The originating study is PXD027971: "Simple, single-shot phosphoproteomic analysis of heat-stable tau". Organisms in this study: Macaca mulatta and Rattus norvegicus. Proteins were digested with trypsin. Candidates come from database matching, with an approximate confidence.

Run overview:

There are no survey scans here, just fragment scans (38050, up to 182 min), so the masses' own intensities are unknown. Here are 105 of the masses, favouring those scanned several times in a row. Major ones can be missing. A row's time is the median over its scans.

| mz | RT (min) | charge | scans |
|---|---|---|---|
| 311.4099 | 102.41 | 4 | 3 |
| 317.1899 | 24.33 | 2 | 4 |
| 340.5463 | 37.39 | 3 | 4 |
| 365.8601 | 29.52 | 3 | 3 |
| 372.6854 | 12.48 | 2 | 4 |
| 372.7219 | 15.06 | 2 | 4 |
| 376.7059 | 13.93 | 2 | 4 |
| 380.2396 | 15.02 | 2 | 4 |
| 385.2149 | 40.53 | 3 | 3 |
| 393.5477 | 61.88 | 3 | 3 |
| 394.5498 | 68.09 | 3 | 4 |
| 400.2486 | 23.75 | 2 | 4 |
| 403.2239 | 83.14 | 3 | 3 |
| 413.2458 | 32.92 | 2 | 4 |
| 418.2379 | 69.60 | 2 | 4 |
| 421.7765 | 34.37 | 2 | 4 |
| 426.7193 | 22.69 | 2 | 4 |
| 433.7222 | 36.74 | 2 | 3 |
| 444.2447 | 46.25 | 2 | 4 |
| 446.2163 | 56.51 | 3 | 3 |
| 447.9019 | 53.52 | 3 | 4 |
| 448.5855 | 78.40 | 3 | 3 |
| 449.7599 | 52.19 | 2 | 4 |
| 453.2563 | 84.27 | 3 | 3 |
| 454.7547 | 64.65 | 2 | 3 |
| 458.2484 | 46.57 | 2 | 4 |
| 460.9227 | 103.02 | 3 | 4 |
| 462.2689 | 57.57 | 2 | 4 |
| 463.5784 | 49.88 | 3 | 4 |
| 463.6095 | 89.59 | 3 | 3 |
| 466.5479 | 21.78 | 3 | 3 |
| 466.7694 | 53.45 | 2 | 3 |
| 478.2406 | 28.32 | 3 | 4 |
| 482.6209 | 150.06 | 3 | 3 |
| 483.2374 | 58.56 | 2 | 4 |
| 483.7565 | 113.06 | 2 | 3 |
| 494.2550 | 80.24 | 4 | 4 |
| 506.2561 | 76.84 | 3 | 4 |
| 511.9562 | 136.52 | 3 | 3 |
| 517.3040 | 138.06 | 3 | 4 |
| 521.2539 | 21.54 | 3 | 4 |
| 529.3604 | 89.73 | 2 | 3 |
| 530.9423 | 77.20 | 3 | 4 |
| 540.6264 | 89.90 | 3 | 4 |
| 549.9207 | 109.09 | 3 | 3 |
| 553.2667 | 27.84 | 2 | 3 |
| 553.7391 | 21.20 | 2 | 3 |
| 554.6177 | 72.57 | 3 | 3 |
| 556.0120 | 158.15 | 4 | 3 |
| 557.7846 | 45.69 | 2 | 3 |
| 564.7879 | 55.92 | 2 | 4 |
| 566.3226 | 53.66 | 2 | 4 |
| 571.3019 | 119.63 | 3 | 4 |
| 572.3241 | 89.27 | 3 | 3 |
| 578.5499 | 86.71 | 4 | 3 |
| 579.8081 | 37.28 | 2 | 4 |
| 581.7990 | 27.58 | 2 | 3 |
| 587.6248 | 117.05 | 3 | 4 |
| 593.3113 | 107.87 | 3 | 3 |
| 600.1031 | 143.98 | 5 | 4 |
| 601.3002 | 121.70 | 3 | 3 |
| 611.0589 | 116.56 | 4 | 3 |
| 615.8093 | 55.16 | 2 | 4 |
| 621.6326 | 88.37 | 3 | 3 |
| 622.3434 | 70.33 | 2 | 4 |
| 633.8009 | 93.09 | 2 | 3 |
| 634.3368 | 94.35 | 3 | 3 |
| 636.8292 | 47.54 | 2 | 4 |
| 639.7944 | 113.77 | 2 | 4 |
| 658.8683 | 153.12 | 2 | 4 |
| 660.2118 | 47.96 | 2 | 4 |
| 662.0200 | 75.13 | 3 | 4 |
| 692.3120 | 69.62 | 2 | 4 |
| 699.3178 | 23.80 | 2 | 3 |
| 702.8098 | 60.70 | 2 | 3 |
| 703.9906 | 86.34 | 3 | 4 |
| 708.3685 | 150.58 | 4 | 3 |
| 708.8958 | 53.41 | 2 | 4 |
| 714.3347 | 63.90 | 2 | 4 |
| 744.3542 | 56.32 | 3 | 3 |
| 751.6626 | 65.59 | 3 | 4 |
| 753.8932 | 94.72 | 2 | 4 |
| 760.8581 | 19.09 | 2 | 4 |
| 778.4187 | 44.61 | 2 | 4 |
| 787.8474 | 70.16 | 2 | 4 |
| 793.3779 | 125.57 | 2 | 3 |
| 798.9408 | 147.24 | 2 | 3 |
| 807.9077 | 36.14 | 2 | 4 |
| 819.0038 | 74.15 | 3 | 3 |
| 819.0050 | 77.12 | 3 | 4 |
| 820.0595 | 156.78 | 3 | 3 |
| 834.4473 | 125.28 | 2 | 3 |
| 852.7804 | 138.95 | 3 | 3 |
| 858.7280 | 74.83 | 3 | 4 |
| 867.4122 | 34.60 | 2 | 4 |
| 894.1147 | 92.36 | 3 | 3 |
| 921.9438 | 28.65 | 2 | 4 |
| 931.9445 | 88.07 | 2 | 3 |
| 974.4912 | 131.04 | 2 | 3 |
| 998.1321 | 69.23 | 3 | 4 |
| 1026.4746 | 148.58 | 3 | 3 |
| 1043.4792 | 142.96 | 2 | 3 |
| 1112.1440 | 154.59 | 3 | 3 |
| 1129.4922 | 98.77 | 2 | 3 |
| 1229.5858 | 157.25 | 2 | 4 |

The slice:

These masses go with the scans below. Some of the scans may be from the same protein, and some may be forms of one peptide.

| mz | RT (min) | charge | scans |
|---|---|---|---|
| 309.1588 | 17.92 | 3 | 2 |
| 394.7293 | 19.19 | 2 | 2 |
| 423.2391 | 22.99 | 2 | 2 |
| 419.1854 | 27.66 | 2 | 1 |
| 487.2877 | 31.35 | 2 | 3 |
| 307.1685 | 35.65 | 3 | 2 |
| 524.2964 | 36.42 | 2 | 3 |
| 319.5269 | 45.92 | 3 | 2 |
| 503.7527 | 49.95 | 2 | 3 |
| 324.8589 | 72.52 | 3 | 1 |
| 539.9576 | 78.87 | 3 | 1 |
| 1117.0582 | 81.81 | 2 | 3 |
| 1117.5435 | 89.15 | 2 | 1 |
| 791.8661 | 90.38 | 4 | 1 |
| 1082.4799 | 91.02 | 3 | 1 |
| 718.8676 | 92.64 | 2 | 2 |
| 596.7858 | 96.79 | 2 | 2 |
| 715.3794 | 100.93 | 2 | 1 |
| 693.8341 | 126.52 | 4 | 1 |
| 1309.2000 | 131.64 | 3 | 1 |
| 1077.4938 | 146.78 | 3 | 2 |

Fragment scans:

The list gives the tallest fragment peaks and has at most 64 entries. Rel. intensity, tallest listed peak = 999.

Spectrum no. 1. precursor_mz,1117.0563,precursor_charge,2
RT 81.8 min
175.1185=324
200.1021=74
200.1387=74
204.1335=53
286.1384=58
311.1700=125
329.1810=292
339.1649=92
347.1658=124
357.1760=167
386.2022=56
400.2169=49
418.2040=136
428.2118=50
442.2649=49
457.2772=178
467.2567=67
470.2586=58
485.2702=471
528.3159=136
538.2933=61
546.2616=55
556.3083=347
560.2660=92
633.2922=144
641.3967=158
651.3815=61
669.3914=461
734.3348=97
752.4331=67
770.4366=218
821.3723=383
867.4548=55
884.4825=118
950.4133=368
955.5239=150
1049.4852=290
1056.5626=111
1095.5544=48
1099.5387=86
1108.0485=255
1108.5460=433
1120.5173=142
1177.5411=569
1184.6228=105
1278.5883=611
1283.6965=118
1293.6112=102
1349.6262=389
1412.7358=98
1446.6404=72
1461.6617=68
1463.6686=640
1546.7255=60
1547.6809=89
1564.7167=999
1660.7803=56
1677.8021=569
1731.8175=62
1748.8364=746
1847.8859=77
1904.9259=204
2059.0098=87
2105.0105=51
Fragment matches: 175.1185 y1 +R, 347.1658 y3 +GD, 418.2040 y4 +A, 546.2616 y5 +Q, 633.2922 y6 +S, 734.3348 y7 +T, 821.3723 y8 +S, 950.4133 y9 +E, 1049.4852 y10 +V, 1120.5173 y11 +A, 1177.5411 y12 +G, 1278.5883 y13 +T, 1349.6262 y14 +A, 1463.6686 y15 +N, 1564.7167 y16 +T, 1677.8021 y17 +L, 1748.8364 y18 +A, 1904.9259 y20 +GV, 2105.0105 y22 +AE, 200.1387 b2 +KA, 329.1810 b3 +E, 386.2022 b4 +G, 485.2702 b5 +V, 556.3083 b6 +A, 669.3914 b7 +L, 770.4366 b8 +T, 884.4825 b9 +N, 955.5239 b10 +A, 1056.5626 b11 +T, 1184.6228 b13 +GA, 1283.6965 b14 +V, 1412.7358 b15 +E, 1446.6404 y15-17, 1547.6809 y16-17, 1660.7803 y17-17, 1731.8175 y18-17, 311.1700 b3-18, 467.2567 b5-18, 538.2933 b6-18, 651.3815 b7-18, 752.4331 b8-18, 867.4548 b9-17, 457.2772 a5, 528.3159 a6, 641.3967 a7, 1108.0485 parent-18^2, 1108.5460 parent-17^2, 200.1021 internal QA, 286.1384 internal EGV, 357.1760 internal AEGV, 400.2169 internal ALTN
Best hit: KAEGVALTNATGAVESTSQAGDR
P(correct): 0.99

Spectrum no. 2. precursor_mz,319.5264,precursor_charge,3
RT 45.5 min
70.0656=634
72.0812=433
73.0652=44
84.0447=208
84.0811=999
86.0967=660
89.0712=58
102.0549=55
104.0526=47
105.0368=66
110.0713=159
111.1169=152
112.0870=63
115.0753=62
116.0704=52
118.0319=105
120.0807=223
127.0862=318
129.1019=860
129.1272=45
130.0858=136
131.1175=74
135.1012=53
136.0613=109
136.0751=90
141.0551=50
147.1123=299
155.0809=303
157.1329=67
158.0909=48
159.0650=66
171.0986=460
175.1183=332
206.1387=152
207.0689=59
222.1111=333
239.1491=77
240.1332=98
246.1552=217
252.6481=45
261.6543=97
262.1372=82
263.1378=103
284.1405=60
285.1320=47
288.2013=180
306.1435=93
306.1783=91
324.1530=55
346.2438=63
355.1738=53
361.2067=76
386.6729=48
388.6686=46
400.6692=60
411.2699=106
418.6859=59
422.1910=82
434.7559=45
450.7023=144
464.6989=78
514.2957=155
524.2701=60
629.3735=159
Fragment matches: 147.1123 y1 +K, 346.2438 y3 +AK, 629.3735 y5 +PW, 129.1019 y1-18, 130.0858 y1-17, 434.7559 y7-17^2, 70.0656 P immonium, 84.0447 Q-17 immonium, 84.0811 K-17 immonium
Best hit: AQKPWAKK
P(correct): 0.90

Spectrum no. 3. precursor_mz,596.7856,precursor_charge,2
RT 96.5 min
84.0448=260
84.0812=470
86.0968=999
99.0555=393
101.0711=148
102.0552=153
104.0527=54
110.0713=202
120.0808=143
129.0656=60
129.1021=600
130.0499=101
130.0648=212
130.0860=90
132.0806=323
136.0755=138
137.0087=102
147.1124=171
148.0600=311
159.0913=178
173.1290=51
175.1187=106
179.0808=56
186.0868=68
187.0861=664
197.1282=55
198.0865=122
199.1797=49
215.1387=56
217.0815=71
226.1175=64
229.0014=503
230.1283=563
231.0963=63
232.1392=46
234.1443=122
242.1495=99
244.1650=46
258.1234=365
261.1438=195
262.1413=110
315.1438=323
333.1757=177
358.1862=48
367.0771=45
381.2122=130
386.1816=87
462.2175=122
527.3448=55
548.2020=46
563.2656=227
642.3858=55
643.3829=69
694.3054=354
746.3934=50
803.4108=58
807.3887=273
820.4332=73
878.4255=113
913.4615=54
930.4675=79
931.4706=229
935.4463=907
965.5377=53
Fragment matches: 147.1124 y1 +K, 262.1413 y2 +D, 333.1757 y3 +A, 462.2175 y4 +E, 563.2656 y5 +T, 694.3054 y6 +M, 807.3887 y7 +I, 878.4255 y8 +A, 935.4463 y9 +G, 258.1234 b2 +AW, 315.1438 b3 +G, 386.1816 b4 +A, 129.1021 y1-18, 130.0860 y1-17, 230.1283 a2, 358.1862 a4, 101.0711 internal GA-28, 129.0656 internal GA, 231.0963 internal TE, 242.1495 internal GAI, 84.0448 E-18 immonium, 84.0812 K-17 immonium, 86.0968 L/I immonium, 102.0552 E immonium, 104.0527 M immonium, 159.0913 W immonium
Best hit: AWGAIMTEADK
P(correct): 0.99

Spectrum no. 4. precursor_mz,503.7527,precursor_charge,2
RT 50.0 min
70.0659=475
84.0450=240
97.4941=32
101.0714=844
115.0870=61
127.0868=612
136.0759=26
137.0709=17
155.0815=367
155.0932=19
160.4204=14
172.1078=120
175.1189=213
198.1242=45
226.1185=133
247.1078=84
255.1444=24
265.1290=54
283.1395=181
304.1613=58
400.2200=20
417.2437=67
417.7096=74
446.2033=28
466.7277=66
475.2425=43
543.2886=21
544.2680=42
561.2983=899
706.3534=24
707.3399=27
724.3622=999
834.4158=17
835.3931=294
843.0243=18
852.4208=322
Fragment matches: 175.1189 y1 +R, 304.1613 y2 +E, 417.2437 y3 +L, 561.2983 y5 +GS, 724.3622 y6 +Y, 852.4208 y7 +Q, 475.2425 y8^2 +P, 155.0815 b2 +GP, 283.1395 b3 +Q, 446.2033 b4 +Y, 400.2200 y3-17, 543.2886 y5-18, 544.2680 y5-17, 706.3534 y6-18, 707.3399 y6-17, 834.4158 y7-18, 835.3931 y7-17, 417.7096 y7-18^2, 466.7277 y8-17^2, 137.0709 b2-18, 265.1290 b3-18, 127.0868 a2, 255.1444 a3, 198.1242 internal PQ-28, 226.1185 internal PQ, 70.0659 P immonium, 84.0450 E-18 immonium, 101.0714 Q immonium, 136.0759 Y immonium
Best hit: GPQYGSLER
P(correct): 0.99

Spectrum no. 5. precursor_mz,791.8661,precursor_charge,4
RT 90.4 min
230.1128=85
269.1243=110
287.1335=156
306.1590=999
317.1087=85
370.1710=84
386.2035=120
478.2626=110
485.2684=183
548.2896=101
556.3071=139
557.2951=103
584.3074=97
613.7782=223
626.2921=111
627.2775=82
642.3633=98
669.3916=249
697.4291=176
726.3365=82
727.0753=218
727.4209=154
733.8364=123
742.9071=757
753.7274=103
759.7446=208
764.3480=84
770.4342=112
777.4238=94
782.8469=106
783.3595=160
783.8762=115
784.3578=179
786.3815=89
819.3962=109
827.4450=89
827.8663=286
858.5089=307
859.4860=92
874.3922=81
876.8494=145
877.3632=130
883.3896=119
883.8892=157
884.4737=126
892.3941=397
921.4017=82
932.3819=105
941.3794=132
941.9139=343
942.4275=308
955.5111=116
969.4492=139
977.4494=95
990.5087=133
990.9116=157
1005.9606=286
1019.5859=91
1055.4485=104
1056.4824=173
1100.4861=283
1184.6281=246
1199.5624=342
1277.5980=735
Relative to scan 1, this peptide measures about 931.34 Da heavier. The peaks in common include that scan's b4, b5, b6, b7, b8, b9, b10 and b13.
Fragment matches: 627.2775 y5, 726.3365 y6 +V, 876.8494 y16^2, 941.3794 y17^2 +E, 990.9116 y18^2 +V, 386.2035 b4, 485.2684 b5 +V, 556.3071 b6 +A, 669.3916 b7 +L, 770.4342 b8 +T, 884.4737 b9 +N, 955.5111 b10 +A, 478.2626 b10^2, 557.2951 b12^2 +TG, 1184.6281 b13 +A, 626.2921 y12-98^2, 733.8364 y14-98^2, 784.3578 y15-98^2, 827.8663 y16-98^2, 892.3941 y17-98^2, 932.3819 y17-18^2, 941.9139 y18-98^2, 977.4494 y19-98^2, 1005.9606 y20-98^2, 1056.4824 y21-98^2, 1199.5624 y24-98^2, 548.2896 b12-18^2, 584.3074 b13-17^2, 230.1128 internal ATG, 269.1243 internal TNA-18, 287.1335 internal TNA
Best hit: KAEGVALTNATGAVESTSQAGDRGS[Phospho]VSSYDR
P(correct): 0.80
Not ruled out: KAEGVALTNATGAVESTS[Phospho]QAGDRGSVSSYDR [0.15]

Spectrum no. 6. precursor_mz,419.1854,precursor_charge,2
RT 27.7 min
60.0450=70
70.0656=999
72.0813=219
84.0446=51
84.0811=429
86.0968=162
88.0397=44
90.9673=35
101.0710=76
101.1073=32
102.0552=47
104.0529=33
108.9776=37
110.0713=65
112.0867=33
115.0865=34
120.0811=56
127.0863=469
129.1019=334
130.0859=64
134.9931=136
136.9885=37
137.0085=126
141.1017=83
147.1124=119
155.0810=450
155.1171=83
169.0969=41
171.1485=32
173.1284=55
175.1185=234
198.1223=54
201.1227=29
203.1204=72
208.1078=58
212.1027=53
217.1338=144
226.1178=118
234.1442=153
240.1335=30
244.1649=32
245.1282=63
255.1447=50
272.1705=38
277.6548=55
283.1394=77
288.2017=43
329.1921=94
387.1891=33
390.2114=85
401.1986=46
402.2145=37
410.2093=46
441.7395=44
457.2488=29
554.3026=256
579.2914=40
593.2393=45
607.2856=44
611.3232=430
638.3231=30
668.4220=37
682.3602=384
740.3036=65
Fragment matches: 147.1124 y1 +K, 234.1442 y2 +S, 593.2393 y5 +EDD, 740.3036 y6 +F, 245.1282 b2 +PF, 129.1019 y1-18, 130.0859 y1-17, 217.1338 a2, 60.0450 S immonium, 70.0656 P immonium, 84.0446 E-18 immonium, 84.0811 K-17 immonium, 88.0397 D immonium, 101.1073 K immonium, 102.0552 E immonium, 120.0811 F immonium
Best hit: PFEDDSK
P(correct): 0.45

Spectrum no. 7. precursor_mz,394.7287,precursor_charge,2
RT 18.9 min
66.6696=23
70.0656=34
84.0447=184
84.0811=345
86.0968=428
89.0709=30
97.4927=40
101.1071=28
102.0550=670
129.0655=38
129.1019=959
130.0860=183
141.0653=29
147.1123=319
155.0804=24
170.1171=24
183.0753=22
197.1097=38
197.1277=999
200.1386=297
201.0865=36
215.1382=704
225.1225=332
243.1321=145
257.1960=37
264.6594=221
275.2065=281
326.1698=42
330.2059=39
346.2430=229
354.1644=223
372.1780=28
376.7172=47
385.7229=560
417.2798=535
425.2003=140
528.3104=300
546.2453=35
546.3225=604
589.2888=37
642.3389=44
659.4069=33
Fragment matches: 147.1123 y1 +K, 275.2065 y2 +K, 346.2430 y3 +A, 417.2798 y4 +A, 546.3225 y5 +E, 659.4069 y6 +L, 330.2059 y6^2, 243.1321 b2 +EL, 372.1780 b3 +E, 642.3389 b6 +AAK, 129.1019 y1-18, 130.0860 y1-17, 257.1960 y2-18, 528.3104 y5-18, 264.6594 y5-18^2, 225.1225 b2-18, 354.1644 b3-18, 425.2003 b4-18, 102.0550 a1, 215.1382 a2, 385.7229 parent-18^2, 183.0753 internal EA-18, 200.1386 internal AK, 201.0865 internal EA, 84.0447 E-18 immonium, 84.0811 K-17 immonium, 86.0968 L/I immonium, 101.1071 K immonium
Best hit: ELEAAKK
P(correct): 0.99

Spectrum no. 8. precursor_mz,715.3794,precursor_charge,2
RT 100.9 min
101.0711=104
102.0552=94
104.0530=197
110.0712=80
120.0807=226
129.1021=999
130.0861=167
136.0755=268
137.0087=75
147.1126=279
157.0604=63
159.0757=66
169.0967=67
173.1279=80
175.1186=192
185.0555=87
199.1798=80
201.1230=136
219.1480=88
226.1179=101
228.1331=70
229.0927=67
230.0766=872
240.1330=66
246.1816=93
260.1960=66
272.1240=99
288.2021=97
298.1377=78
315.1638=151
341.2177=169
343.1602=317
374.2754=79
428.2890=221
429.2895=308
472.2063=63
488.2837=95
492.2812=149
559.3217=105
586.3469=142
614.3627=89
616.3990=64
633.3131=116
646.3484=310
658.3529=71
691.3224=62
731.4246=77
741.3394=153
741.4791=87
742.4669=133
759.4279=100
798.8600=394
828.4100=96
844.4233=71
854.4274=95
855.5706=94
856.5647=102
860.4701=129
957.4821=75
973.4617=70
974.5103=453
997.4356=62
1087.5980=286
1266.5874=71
Fragment matches: 147.1126 y1 +K, 246.1816 y2 +V, 374.2754 y3 +K, 616.3990 y5 +LE, 731.4246 y6 +D, 860.4701 y7 +E, 974.5103 y8 +N, 1087.5980 y9 +L, 658.3529 y11^2 +N[Deamidated]L, 230.0766 b2 +NN[Deamidated], 343.1602 b3 +L, 129.1021 y1-18, 130.0861 y1-17, 957.4821 y8-17, 315.1638 a3, 341.2177 internal LLN, 472.2063 internal LNED, 102.0552 E immonium
Best hit: NN[Deamidated]LLNEDLEKVK
P(correct): 0.80
Not ruled out: N[Deamidated]NLLNEDLEKVK [0.20]

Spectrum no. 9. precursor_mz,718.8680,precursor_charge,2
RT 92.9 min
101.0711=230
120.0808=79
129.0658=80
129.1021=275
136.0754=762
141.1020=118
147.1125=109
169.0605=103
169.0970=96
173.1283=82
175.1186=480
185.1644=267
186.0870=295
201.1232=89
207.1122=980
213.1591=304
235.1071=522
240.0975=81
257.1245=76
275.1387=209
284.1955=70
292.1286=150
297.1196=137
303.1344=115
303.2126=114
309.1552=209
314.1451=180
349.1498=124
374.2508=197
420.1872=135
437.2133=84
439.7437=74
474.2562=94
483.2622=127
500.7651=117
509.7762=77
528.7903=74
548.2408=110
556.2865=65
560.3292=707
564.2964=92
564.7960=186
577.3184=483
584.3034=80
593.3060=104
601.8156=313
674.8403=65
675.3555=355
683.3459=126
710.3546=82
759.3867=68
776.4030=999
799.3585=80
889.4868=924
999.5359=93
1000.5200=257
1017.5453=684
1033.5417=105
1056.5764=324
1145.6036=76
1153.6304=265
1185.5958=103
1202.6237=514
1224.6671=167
Fragment matches: 175.1186 y1 +R, 303.2126 y2 +K, 374.2508 y3 +A, 560.3292 y4 +W, 675.3555 y5 +D, 776.4030 y6 +T, 889.4868 y7 +L, 1017.5453 y8 +Q, 1145.6036 y9 +Q, 1202.6237 y10 +G, 601.8156 y10^2, 683.3459 y11^2 +Y, 235.1071 b2 +AY, 292.1286 b3 +G, 420.1872 b4 +Q, 548.2408 b5 +Q, 999.5359 y8-18, 1000.5200 y8-17, 500.7651 y8-17^2, 564.2964 y9-18^2, 564.7960 y9-17^2, 1185.5958 y10-17, 593.3060 y10-17^2, 674.8403 y11-17^2, 207.1122 a2, 710.3546 parent-17^2, 186.0870 internal GQ, 257.1245 internal QQ, 314.1451 internal GQQ, 349.1498 internal YGQ, 101.0711 Q immonium, 136.0754 Y immonium
Best hit: AYGQQLTDWAKR
P(correct): 0.99

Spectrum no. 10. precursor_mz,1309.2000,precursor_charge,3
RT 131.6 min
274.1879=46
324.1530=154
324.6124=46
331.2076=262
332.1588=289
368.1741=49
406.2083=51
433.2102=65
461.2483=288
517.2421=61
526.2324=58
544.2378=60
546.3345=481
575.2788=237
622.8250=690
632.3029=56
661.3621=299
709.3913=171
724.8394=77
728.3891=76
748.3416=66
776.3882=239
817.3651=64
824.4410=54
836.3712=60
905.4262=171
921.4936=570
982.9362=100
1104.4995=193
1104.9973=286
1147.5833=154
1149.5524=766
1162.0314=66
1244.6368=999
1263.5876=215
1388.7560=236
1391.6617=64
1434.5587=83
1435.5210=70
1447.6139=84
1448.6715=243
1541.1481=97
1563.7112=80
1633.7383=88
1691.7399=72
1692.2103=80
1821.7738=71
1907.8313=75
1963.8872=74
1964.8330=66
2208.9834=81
Fragment matches: 274.1879 y2 +VR, 331.2076 y3 +G, 546.3345 y5 +SK, 661.3621 y6 +D, 776.3882 y7 +D, 905.4262 y8 +E, 1149.5524 y10 +PF, 575.2788 y10^2, 1263.5876 y11 +N, 632.3029 y11^2, 1391.6617 y13 +GA, 1448.6715 y14 +G, 724.8394 y14^2, 1563.7112 y15 +N[Deamidated], 1907.8313 y19, 1964.8330 y20 +G, 982.9362 y20^2, 2208.9834 y22 +PF, 1104.9973 y22^2, 1162.0314 y23^2 +N, 517.2421 b5, 1541.1481 y30-18^2, 1821.7738 y35-98^2, 332.1588 internal PYA
Best hit: GQPYAT[Phospho]EWSDDESGNPFGGSEAN[Deamidated]GGANPFEDDSKGVR
P(correct): 0.75
Not ruled out: GQPYATEWS[Phospho]DDESGNPFGGSEANGGANPFEDDSKGVR selected as M+1 [0.05]; GQPYATEWSDDES[Phospho]GNPFGGSEANGGANPFEDDSKGVR selected as M+1 [0.05]

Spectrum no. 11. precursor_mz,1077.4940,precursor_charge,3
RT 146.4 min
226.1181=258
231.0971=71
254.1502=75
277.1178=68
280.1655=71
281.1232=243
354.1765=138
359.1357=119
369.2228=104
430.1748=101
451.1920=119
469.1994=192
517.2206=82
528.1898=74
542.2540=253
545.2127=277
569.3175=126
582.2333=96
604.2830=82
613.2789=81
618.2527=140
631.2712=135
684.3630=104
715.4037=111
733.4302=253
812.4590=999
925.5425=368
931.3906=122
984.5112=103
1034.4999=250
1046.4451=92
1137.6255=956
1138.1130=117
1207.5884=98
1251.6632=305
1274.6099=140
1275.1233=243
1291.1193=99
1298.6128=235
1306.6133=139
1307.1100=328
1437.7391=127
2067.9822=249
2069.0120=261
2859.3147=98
Fragment matches: 715.4037 y6, 812.4590 y7 +P, 925.5425 y8 +L, 1137.6255 y10 +PD, 569.3175 y10^2, 1251.6632 y11 +N, 1437.7391 y12 +W, 2067.9822 y17, 1034.4999 y17^2, 1306.6133 y21^2, 618.2527 b7, 1274.6099 y21-64^2, 469.1994 b6-18, 226.1181 internal PQ, 277.1178 internal FE, 359.1357 internal PM[Oxidation]N, 545.2127 internal PM[Oxidation]NW, 631.2712 internal PQFEE, 1307.1100 y21^2 isotope
Best hit: STSGPGMPM[Oxidation]NWPQFEEWNPDLPHTTTKK selected as M+1
P(correct): 0.55
Not ruled out: STSGPGMP[Oxidation]MNWPQFEEWNPDLPHTTTKK selected as M+1 [0.20]; STSGP[Oxidation]GMPMNWPQFEEWNPDLPHTTTKK selected as M+1 [0.05]; STSGPGMPM[Oxidation]N[Deamidated]WPQFEEWNPDLPHTTTKK [0.05]

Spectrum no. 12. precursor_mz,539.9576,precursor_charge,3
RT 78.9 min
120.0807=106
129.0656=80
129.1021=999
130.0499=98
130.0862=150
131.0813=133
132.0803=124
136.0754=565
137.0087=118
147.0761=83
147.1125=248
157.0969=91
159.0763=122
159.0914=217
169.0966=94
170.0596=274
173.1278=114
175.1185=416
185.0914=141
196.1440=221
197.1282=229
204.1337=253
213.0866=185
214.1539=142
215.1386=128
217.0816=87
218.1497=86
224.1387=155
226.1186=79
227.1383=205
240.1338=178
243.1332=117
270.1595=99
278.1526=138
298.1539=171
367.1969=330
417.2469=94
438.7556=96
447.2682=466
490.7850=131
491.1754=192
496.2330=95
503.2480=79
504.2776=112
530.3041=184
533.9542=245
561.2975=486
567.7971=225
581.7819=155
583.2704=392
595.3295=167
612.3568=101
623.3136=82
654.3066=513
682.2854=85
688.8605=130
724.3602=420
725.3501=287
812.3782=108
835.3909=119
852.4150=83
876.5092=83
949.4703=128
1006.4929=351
Relative to scan 4, the neutral mass is about 611.36 Da heavier. The peaks in common include that scan's y1, y3, y5, y6 and y7.
Fragment matches: 175.1185 y1 +R, 417.2469 y3 +LE, 504.2776 y4 +S, 561.2975 y5 +G, 724.3602 y6 +Y, 852.4150 y7 +Q, 949.4703 y8 +P, 1006.4929 y9 +G, 567.7971 y10^2 +K, 688.8605 y12^2 +IE, 835.3909 y7-17, 623.3136 y11-18^2, 224.1387 b2-18, 214.1539 a2, 533.9542 parent-18^3, 136.0754 Y immonium
Best hit: QLIEKGPQYGSLER
P(correct): 0.99

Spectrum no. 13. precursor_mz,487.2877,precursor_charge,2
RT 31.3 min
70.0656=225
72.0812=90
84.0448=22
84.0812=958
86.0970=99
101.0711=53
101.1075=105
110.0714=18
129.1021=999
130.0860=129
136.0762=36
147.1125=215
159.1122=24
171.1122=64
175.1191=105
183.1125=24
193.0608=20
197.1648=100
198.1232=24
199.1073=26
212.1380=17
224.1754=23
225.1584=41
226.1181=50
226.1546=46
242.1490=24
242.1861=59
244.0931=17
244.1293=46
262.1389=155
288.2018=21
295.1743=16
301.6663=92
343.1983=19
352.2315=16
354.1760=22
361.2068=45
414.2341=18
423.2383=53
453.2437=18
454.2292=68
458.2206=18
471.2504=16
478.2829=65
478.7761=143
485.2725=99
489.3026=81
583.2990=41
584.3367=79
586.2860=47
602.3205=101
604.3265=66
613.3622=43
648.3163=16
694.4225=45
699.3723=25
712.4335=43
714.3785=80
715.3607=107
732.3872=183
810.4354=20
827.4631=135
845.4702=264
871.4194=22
Fragment matches: 147.1125 y1 +K, 262.1389 y2 +D, 361.2068 y3 +V, 489.3026 y4 +K, 604.3265 y5 +D, 732.3872 y6 +Q, 845.4702 y7 +L, 423.2383 y7^2, 242.1861 b2 +KL, 485.2725 b4 +QD, 613.3622 b5 +K, 712.4335 b6 +V, 827.4631 b7 +D, 414.2341 b7^2, 129.1021 y1-18, 130.0860 y1-17, 244.1293 y2-18, 343.1983 y3-18, 714.3785 y6-18, 715.3607 y6-17, 224.1754 b2-18, 225.1584 b2-17, 352.2315 b3-18, 694.4225 b6-18, 810.4354 b7-17, 101.1075 a1, 478.2829 parent-18^2, 478.7761 parent-17^2, 242.1490 internal LQ, 244.0931 internal QD, 458.2206 internal DKVD, 72.0812 V immonium, 84.0448 Q-17 immonium, 84.0812 K-17 immonium, 86.0970 L/I immonium, 101.0711 Q immonium
Best hit: KLQDKVDK
P(correct): 0.99

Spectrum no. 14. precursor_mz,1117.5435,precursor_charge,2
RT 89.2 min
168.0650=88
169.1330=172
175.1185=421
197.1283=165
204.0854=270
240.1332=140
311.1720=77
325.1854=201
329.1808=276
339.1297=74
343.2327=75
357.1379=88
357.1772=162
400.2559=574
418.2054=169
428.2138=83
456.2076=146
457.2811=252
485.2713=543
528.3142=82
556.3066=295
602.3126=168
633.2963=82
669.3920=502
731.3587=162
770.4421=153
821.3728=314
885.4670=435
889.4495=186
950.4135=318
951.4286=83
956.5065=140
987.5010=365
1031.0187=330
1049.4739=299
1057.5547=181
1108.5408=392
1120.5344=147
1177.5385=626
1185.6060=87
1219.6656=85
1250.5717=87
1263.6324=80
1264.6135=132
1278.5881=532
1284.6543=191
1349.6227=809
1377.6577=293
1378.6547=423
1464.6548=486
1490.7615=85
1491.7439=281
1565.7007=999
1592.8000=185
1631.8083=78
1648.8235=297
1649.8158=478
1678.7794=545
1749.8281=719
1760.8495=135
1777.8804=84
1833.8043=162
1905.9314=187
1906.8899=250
Compared with scan 1, the neutral mass is about 0.97 Da heavier. The peaks in common include scan 1's y6, y8, y9, y10, y11, y12, y13 and y14. Moved by the same mass: scan 1's b9 to 885.4670, b10 to 956.5065, b11 to 1057.5547, b13 to 1185.6060, b14 to 1284.6543.
Fragment matches: 175.1185 y1 +R, 418.2054 y4 +AGD, 633.2963 y6 +SQ, 821.3728 y8 +ST, 950.4135 y9 +E, 1049.4739 y10 +V, 1120.5344 y11 +A, 1177.5385 y12 +G, 1278.5881 y13 +T, 1349.6227 y14 +A, 1464.6548 y15 +N[Deamidated], 1565.7007 y16 +T, 1678.7794 y17 +L, 1749.8281 y18 +A, 1905.9314 y20 +GV, 329.1808 b3 +KAE, 485.2713 b5 +GV, 556.3066 b6 +A, 669.3920 b7 +L, 770.4421 b8 +T, 885.4670 b9 +N[Deamidated], 956.5065 b10 +A, 1057.5547 b11 +T, 1185.6060 b13 +GA, 1284.6543 b14 +V, 311.1720 b3-18, 528.3142 a6, 1108.5408 parent-18^2, 357.1772 internal AEGV
Best hit: KAEGVALTN[Deamidated]ATGAVESTSQAGDR
P(correct): 0.99

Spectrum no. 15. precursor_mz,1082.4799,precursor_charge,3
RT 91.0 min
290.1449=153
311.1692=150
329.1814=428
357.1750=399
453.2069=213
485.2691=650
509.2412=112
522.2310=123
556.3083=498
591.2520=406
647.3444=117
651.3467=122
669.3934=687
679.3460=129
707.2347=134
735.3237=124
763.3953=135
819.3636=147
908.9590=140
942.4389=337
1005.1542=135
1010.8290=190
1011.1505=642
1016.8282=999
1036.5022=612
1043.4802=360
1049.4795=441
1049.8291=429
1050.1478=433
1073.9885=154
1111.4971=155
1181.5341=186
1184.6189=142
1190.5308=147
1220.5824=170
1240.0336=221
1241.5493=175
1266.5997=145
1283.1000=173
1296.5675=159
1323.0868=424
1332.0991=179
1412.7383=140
Fragment matches: 290.1449 y2 +DR, 453.2069 y3 +Y, 707.2347 y5 +SS[Phospho], 329.1814 b3 +KAE, 485.2691 b5 +GV, 556.3083 b6 +A, 669.3934 b7 +L, 1184.6189 b13, 1412.7383 b15 +VE, 522.2310 y4-98, 311.1692 b3-18, 1049.4795 parent-98^3, 357.1750 internal AEGV
Best hit: KAEGVALTNATGAVESTSQAGDRGS[Phospho]VSS[Phospho]YDR selected as M+1
P(correct): 0.25
Not ruled out: KAEGVALTNATGAVESTS[Phospho]QAGDRGSVSS[Phospho]YDR selected as M+1 [0.15]; KAEGVALTNATGAVES[Phospho]TSQAGDRGSVSS[Phospho]YDR selected as M+1 [0.15]; KAEGVALTNATGAVESTSQAGDRGSVS[Phospho]S[Phospho]YDR selected as M+1 [0.10]

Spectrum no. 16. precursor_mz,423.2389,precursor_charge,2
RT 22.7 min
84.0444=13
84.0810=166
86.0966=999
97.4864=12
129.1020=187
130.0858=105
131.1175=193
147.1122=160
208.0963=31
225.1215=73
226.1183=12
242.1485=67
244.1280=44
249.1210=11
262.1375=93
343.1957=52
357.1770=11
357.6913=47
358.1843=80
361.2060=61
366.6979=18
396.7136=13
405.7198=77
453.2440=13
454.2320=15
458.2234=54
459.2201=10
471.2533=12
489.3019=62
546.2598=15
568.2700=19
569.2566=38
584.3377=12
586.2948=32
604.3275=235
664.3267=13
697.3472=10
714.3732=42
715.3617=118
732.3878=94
Compared with scan 13, the neutral mass is about 128.10 Da lighter. Shared peaks include scan 13's y1, y2, y3, y4, y5 and y6. Moved by the same mass: that scan's b4 to 357.1770 (b3 here), b6 to 584.3377 (b5 here).
Fragment matches: 147.1122 y1 +K, 262.1375 y2 +D, 361.2060 y3 +V, 489.3019 y4 +K, 604.3275 y5 +D, 732.3878 y6 +Q, 366.6979 y6^2, 242.1485 b2 +LQ, 357.1770 b3 +D, 584.3377 b5 +KV, 129.1020 y1-18, 130.0858 y1-17, 244.1280 y2-18, 343.1957 y3-18, 714.3732 y6-18, 715.3617 y6-17, 357.6913 y6-18^2, 358.1843 y6-17^2, 225.1215 b2-17, 458.2234 internal DKVD, 471.2533 internal QDKV, 84.0444 Q-17 immonium, 84.0810 K-17 immonium, 86.0966 L/I immonium
Best hit: LQDKVDK
P(correct): 0.99

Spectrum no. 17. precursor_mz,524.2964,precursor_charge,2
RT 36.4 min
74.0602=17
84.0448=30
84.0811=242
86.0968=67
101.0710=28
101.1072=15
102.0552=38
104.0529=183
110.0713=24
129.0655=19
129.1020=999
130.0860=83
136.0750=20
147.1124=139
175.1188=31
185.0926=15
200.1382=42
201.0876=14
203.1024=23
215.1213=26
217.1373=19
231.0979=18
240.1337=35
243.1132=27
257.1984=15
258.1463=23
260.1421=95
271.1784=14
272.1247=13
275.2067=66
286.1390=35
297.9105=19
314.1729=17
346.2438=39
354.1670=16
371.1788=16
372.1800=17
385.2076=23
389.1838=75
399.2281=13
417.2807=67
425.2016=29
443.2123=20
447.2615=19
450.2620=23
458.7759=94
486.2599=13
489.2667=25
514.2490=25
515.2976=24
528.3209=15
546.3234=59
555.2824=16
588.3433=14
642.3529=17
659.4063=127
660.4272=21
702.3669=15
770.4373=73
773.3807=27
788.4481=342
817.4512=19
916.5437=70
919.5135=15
Against scan 7, this peptide measures about 259.14 Da heavier. Shared peaks include that scan's y1, y2, y3, y4, y5 and y6.
Fragment matches: 147.1124 y1 +K, 275.2067 y2 +K, 346.2438 y3 +A, 417.2807 y4 +A, 546.3234 y5 +E, 659.4063 y6 +L, 788.4481 y7 +E, 916.5437 y8 +K, 458.7759 y8^2, 260.1421 b2 +MK, 389.1838 b3 +E, 773.3807 b7, 129.1020 y1-18, 130.0860 y1-17, 257.1984 y2-18, 770.4373 y7-18, 450.2620 y8-17^2, 243.1132 b2-17, 200.1382 internal AK, 201.0876 internal EA, 240.1337 internal KE-18, 258.1463 internal KE, 272.1247 internal EAA, 314.1729 internal LEA, 385.2076 internal LEAA, 443.2123 internal ELEA, 84.0448 E-18 immonium, 84.0811 K-17 immonium, 86.0968 L/I immonium, 101.1072 K immonium, 102.0552 E immonium, 104.0529 M immonium
Best hit: MKELEAAKK
P(correct): 0.99

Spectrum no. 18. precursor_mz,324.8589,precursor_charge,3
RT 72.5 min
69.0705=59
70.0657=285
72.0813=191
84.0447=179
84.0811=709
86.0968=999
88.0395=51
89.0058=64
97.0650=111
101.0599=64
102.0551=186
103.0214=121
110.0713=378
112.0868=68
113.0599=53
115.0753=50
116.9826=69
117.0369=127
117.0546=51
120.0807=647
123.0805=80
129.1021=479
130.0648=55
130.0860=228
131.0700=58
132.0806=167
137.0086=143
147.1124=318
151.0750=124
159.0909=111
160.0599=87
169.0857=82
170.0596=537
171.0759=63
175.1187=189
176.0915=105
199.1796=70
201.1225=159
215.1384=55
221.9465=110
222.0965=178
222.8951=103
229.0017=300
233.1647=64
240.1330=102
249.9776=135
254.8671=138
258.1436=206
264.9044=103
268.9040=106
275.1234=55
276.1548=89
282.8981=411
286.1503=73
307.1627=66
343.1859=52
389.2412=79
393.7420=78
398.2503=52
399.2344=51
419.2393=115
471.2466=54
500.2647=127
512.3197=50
Fragment matches: 147.1124 y1 +K, 276.1548 y2 +E, 389.2412 y3 +I, 393.7420 y6^2 +RQL, 343.1859 b2 +WR, 471.2466 b3 +Q, 129.1021 y1-18, 130.0860 y1-17, 258.1436 y2-18, 398.2503 internal RQL, 84.0447 E-18 immonium, 84.0811 K-17 immonium, 86.0968 L/I immonium, 102.0551 E immonium, 112.0868 R-17 immonium, 159.0909 W immonium
Best hit: WRQLIEK
P(correct): 0.99

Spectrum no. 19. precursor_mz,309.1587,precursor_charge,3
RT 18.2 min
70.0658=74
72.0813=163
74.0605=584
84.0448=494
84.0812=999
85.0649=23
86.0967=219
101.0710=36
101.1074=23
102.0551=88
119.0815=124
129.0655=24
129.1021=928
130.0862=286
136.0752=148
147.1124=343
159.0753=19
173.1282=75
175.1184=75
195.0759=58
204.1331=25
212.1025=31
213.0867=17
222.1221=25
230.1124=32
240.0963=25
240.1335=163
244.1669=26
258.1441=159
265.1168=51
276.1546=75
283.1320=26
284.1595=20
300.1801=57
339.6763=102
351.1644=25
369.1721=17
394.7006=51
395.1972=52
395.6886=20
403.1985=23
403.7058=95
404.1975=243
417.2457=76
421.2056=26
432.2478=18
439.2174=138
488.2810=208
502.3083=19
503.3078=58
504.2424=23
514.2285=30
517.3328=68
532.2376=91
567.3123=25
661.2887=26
Fragment matches: 147.1124 y1 +K, 74.0605 y1^2, 276.1546 y2 +E, 439.2174 y3 +Y, 567.3123 y4 +K, 284.1595 y4^2, 230.1124 b2 +TQ, 129.1021 y1-18, 130.0862 y1-17, 258.1441 y2-18, 421.2056 y3-18, 339.6763 y5-18^2, 403.7058 y6-18^2, 404.1975 y6-17^2, 212.1025 b2-18, 213.0867 b2-17, 84.0448 E-18 immonium, 84.0812 K-17 immonium, 101.0710 Q immonium, 101.1074 K immonium, 102.0551 E immonium, 136.0752 Y immonium
Best hit: TQEKYEK
P(correct): 0.98

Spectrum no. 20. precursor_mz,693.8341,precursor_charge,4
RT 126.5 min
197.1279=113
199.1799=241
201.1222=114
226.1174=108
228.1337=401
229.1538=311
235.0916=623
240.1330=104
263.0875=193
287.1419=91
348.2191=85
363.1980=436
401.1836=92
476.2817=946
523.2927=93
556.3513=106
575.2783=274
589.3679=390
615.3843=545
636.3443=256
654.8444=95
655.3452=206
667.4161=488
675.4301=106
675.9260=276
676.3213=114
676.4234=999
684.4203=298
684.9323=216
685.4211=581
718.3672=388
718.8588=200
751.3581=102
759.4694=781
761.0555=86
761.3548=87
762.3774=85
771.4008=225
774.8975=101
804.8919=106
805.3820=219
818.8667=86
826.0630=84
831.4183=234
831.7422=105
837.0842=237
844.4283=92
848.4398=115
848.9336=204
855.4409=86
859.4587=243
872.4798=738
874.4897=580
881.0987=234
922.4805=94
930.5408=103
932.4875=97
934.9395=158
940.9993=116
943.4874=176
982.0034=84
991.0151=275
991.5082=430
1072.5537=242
Fragment matches: 363.1980 y3 +TSR, 476.2817 y4 +L, 589.3679 y5 +I, 759.4694 y7 +GL, 874.4897 y8 +D, 859.4587 y15^2, 940.9993 y16^2 +Y, 991.5082 y17^2 +T, 881.0987 y23^3, 263.0875 b2 +MM, 685.4211 y6-17, 932.4875 y16-17^2, 235.0916 a2
Best hit: MMNGGHYTYSEN[Deamidated]RVEKDGLILTSR
P(correct): 0.40
Not ruled out: MMN[Deamidated]GGHYTYSENRVEKDGLILTSR [0.35]; MMNGGHYTYSENRVEKDGLILTSR selected as M+1 [0.10]

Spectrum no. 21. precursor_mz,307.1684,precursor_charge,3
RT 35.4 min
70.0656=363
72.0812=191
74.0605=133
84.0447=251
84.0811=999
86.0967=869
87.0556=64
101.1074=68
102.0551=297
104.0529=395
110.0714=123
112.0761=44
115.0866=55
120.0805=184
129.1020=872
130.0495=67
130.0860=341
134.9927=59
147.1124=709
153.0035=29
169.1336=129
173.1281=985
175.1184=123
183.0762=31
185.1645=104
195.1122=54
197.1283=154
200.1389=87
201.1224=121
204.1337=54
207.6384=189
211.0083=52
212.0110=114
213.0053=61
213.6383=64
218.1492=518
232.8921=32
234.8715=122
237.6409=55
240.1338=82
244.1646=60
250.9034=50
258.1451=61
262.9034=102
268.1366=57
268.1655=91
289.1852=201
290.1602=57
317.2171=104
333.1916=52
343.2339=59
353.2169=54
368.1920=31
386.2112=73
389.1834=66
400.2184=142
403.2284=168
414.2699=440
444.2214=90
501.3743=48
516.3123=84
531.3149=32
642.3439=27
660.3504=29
Against scan 17, this peptide measures about 128.09 Da lighter. Recurring here: scan 17's b3 and y1. Shifted by that mass: that scan's y3 to 218.1492 (y2 here), y4 to 289.1852 (y3 here), y6 to 531.3149 (y5 here), y7 to 660.3504 (y6 here).
Fragment matches: 147.1124 y1 +K, 74.0605 y1^2, 218.1492 y2 +A, 289.1852 y3 +A, 531.3149 y5 +LE, 660.3504 y6 +E, 389.1834 b3 +MKE, 129.1020 y1-18, 130.0860 y1-17, 200.1389 y2-18, 201.1224 y2-17, 400.2184 y4-18, 642.3439 y6-18, 386.2112 y7-17^2, 84.0447 E-18 immonium, 84.0811 K-17 immonium, 86.0967 L/I immonium, 101.1074 K immonium, 102.0551 E immonium, 104.0529 M immonium
Best hit: MKELEAAK
P(correct): 0.99

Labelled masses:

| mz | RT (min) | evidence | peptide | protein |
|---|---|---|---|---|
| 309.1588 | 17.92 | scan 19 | TQEKYEK | PACSIN1 |
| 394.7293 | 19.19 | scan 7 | ELEAAKK | PACSIN1 (or a close relative) |
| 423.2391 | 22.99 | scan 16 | LQDKVDK | PACSIN1 |
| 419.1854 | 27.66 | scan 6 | PFEDDSK (only a guess) | PACSIN1, if the peptide is right |
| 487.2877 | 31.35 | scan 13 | KLQDKVDK | PACSIN1 |
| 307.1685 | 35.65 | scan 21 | MKELEAAK | PACSIN1 |
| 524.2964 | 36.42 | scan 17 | MKELEAAKK | PACSIN1 |
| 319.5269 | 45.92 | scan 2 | AQKPWAKK | PACSIN1 (or a close relative) |
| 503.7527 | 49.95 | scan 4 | GPQYGSLER | PACSIN1 |
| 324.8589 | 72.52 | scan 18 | WRQLIEK | PACSIN1 |
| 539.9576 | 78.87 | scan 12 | QLIEKGPQYGSLER | PACSIN1 |
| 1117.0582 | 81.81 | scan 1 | KAEGVALTNATGAVESTSQAGDR | PACSIN1 |
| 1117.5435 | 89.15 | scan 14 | KAEGVALTN[Deamidated]ATGAVESTSQAGDR | PACSIN1 |
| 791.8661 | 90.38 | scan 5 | KAEGVALTNATGAVESTSQAGDRGS[Phospho]VSSYDR (site uncertain) | PACSIN1 |
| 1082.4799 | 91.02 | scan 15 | KAEGVALTNATGAVESTSQAGDRGS[Phospho]VSS[Phospho]YDR selected as M+1 (only a guess) | PACSIN1, if the peptide is right |
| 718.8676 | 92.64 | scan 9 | AYGQQLTDWAKR | PACSIN1 |
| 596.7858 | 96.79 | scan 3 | AWGAIMTEADK | PACSIN1 |
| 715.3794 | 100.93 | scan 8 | NN[Deamidated]LLNEDLEKVK (site uncertain) | PACSIN1 |
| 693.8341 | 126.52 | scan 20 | MMNGGHYTYSEN[Deamidated]RVEKDGLILTSR (modification uncertain) | PARK7 |
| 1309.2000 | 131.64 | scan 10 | GQPYAT[Phospho]EWSDDESGNPFGGSEAN[Deamidated]GGANPFEDDSKGVR (modification uncertain) | PACSIN1 |
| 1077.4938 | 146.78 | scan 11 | STSGPGMPM[Oxidation]NWPQFEEWNPDLPHTTTKK selected as M+1 (modification uncertain) | PACSIN1 |

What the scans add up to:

- Scans 1, 2, 3, 4, 5, 7, 8, 9, 10, 11, 12, 13, 14, 16, 17, 18, 19 and 21: 17 peptides of Protein kinase C and casein kinase substrate in neurons protein 1 (PACSIN1, G7MRS0). These scans cover residues 55-93, 103-114, 142-158, 190-197, 205-211, 289-316 and 322-389 of its 444 residues. 2 of the peptides could also come from a close relative. Scans 6 and 15 may belong here too.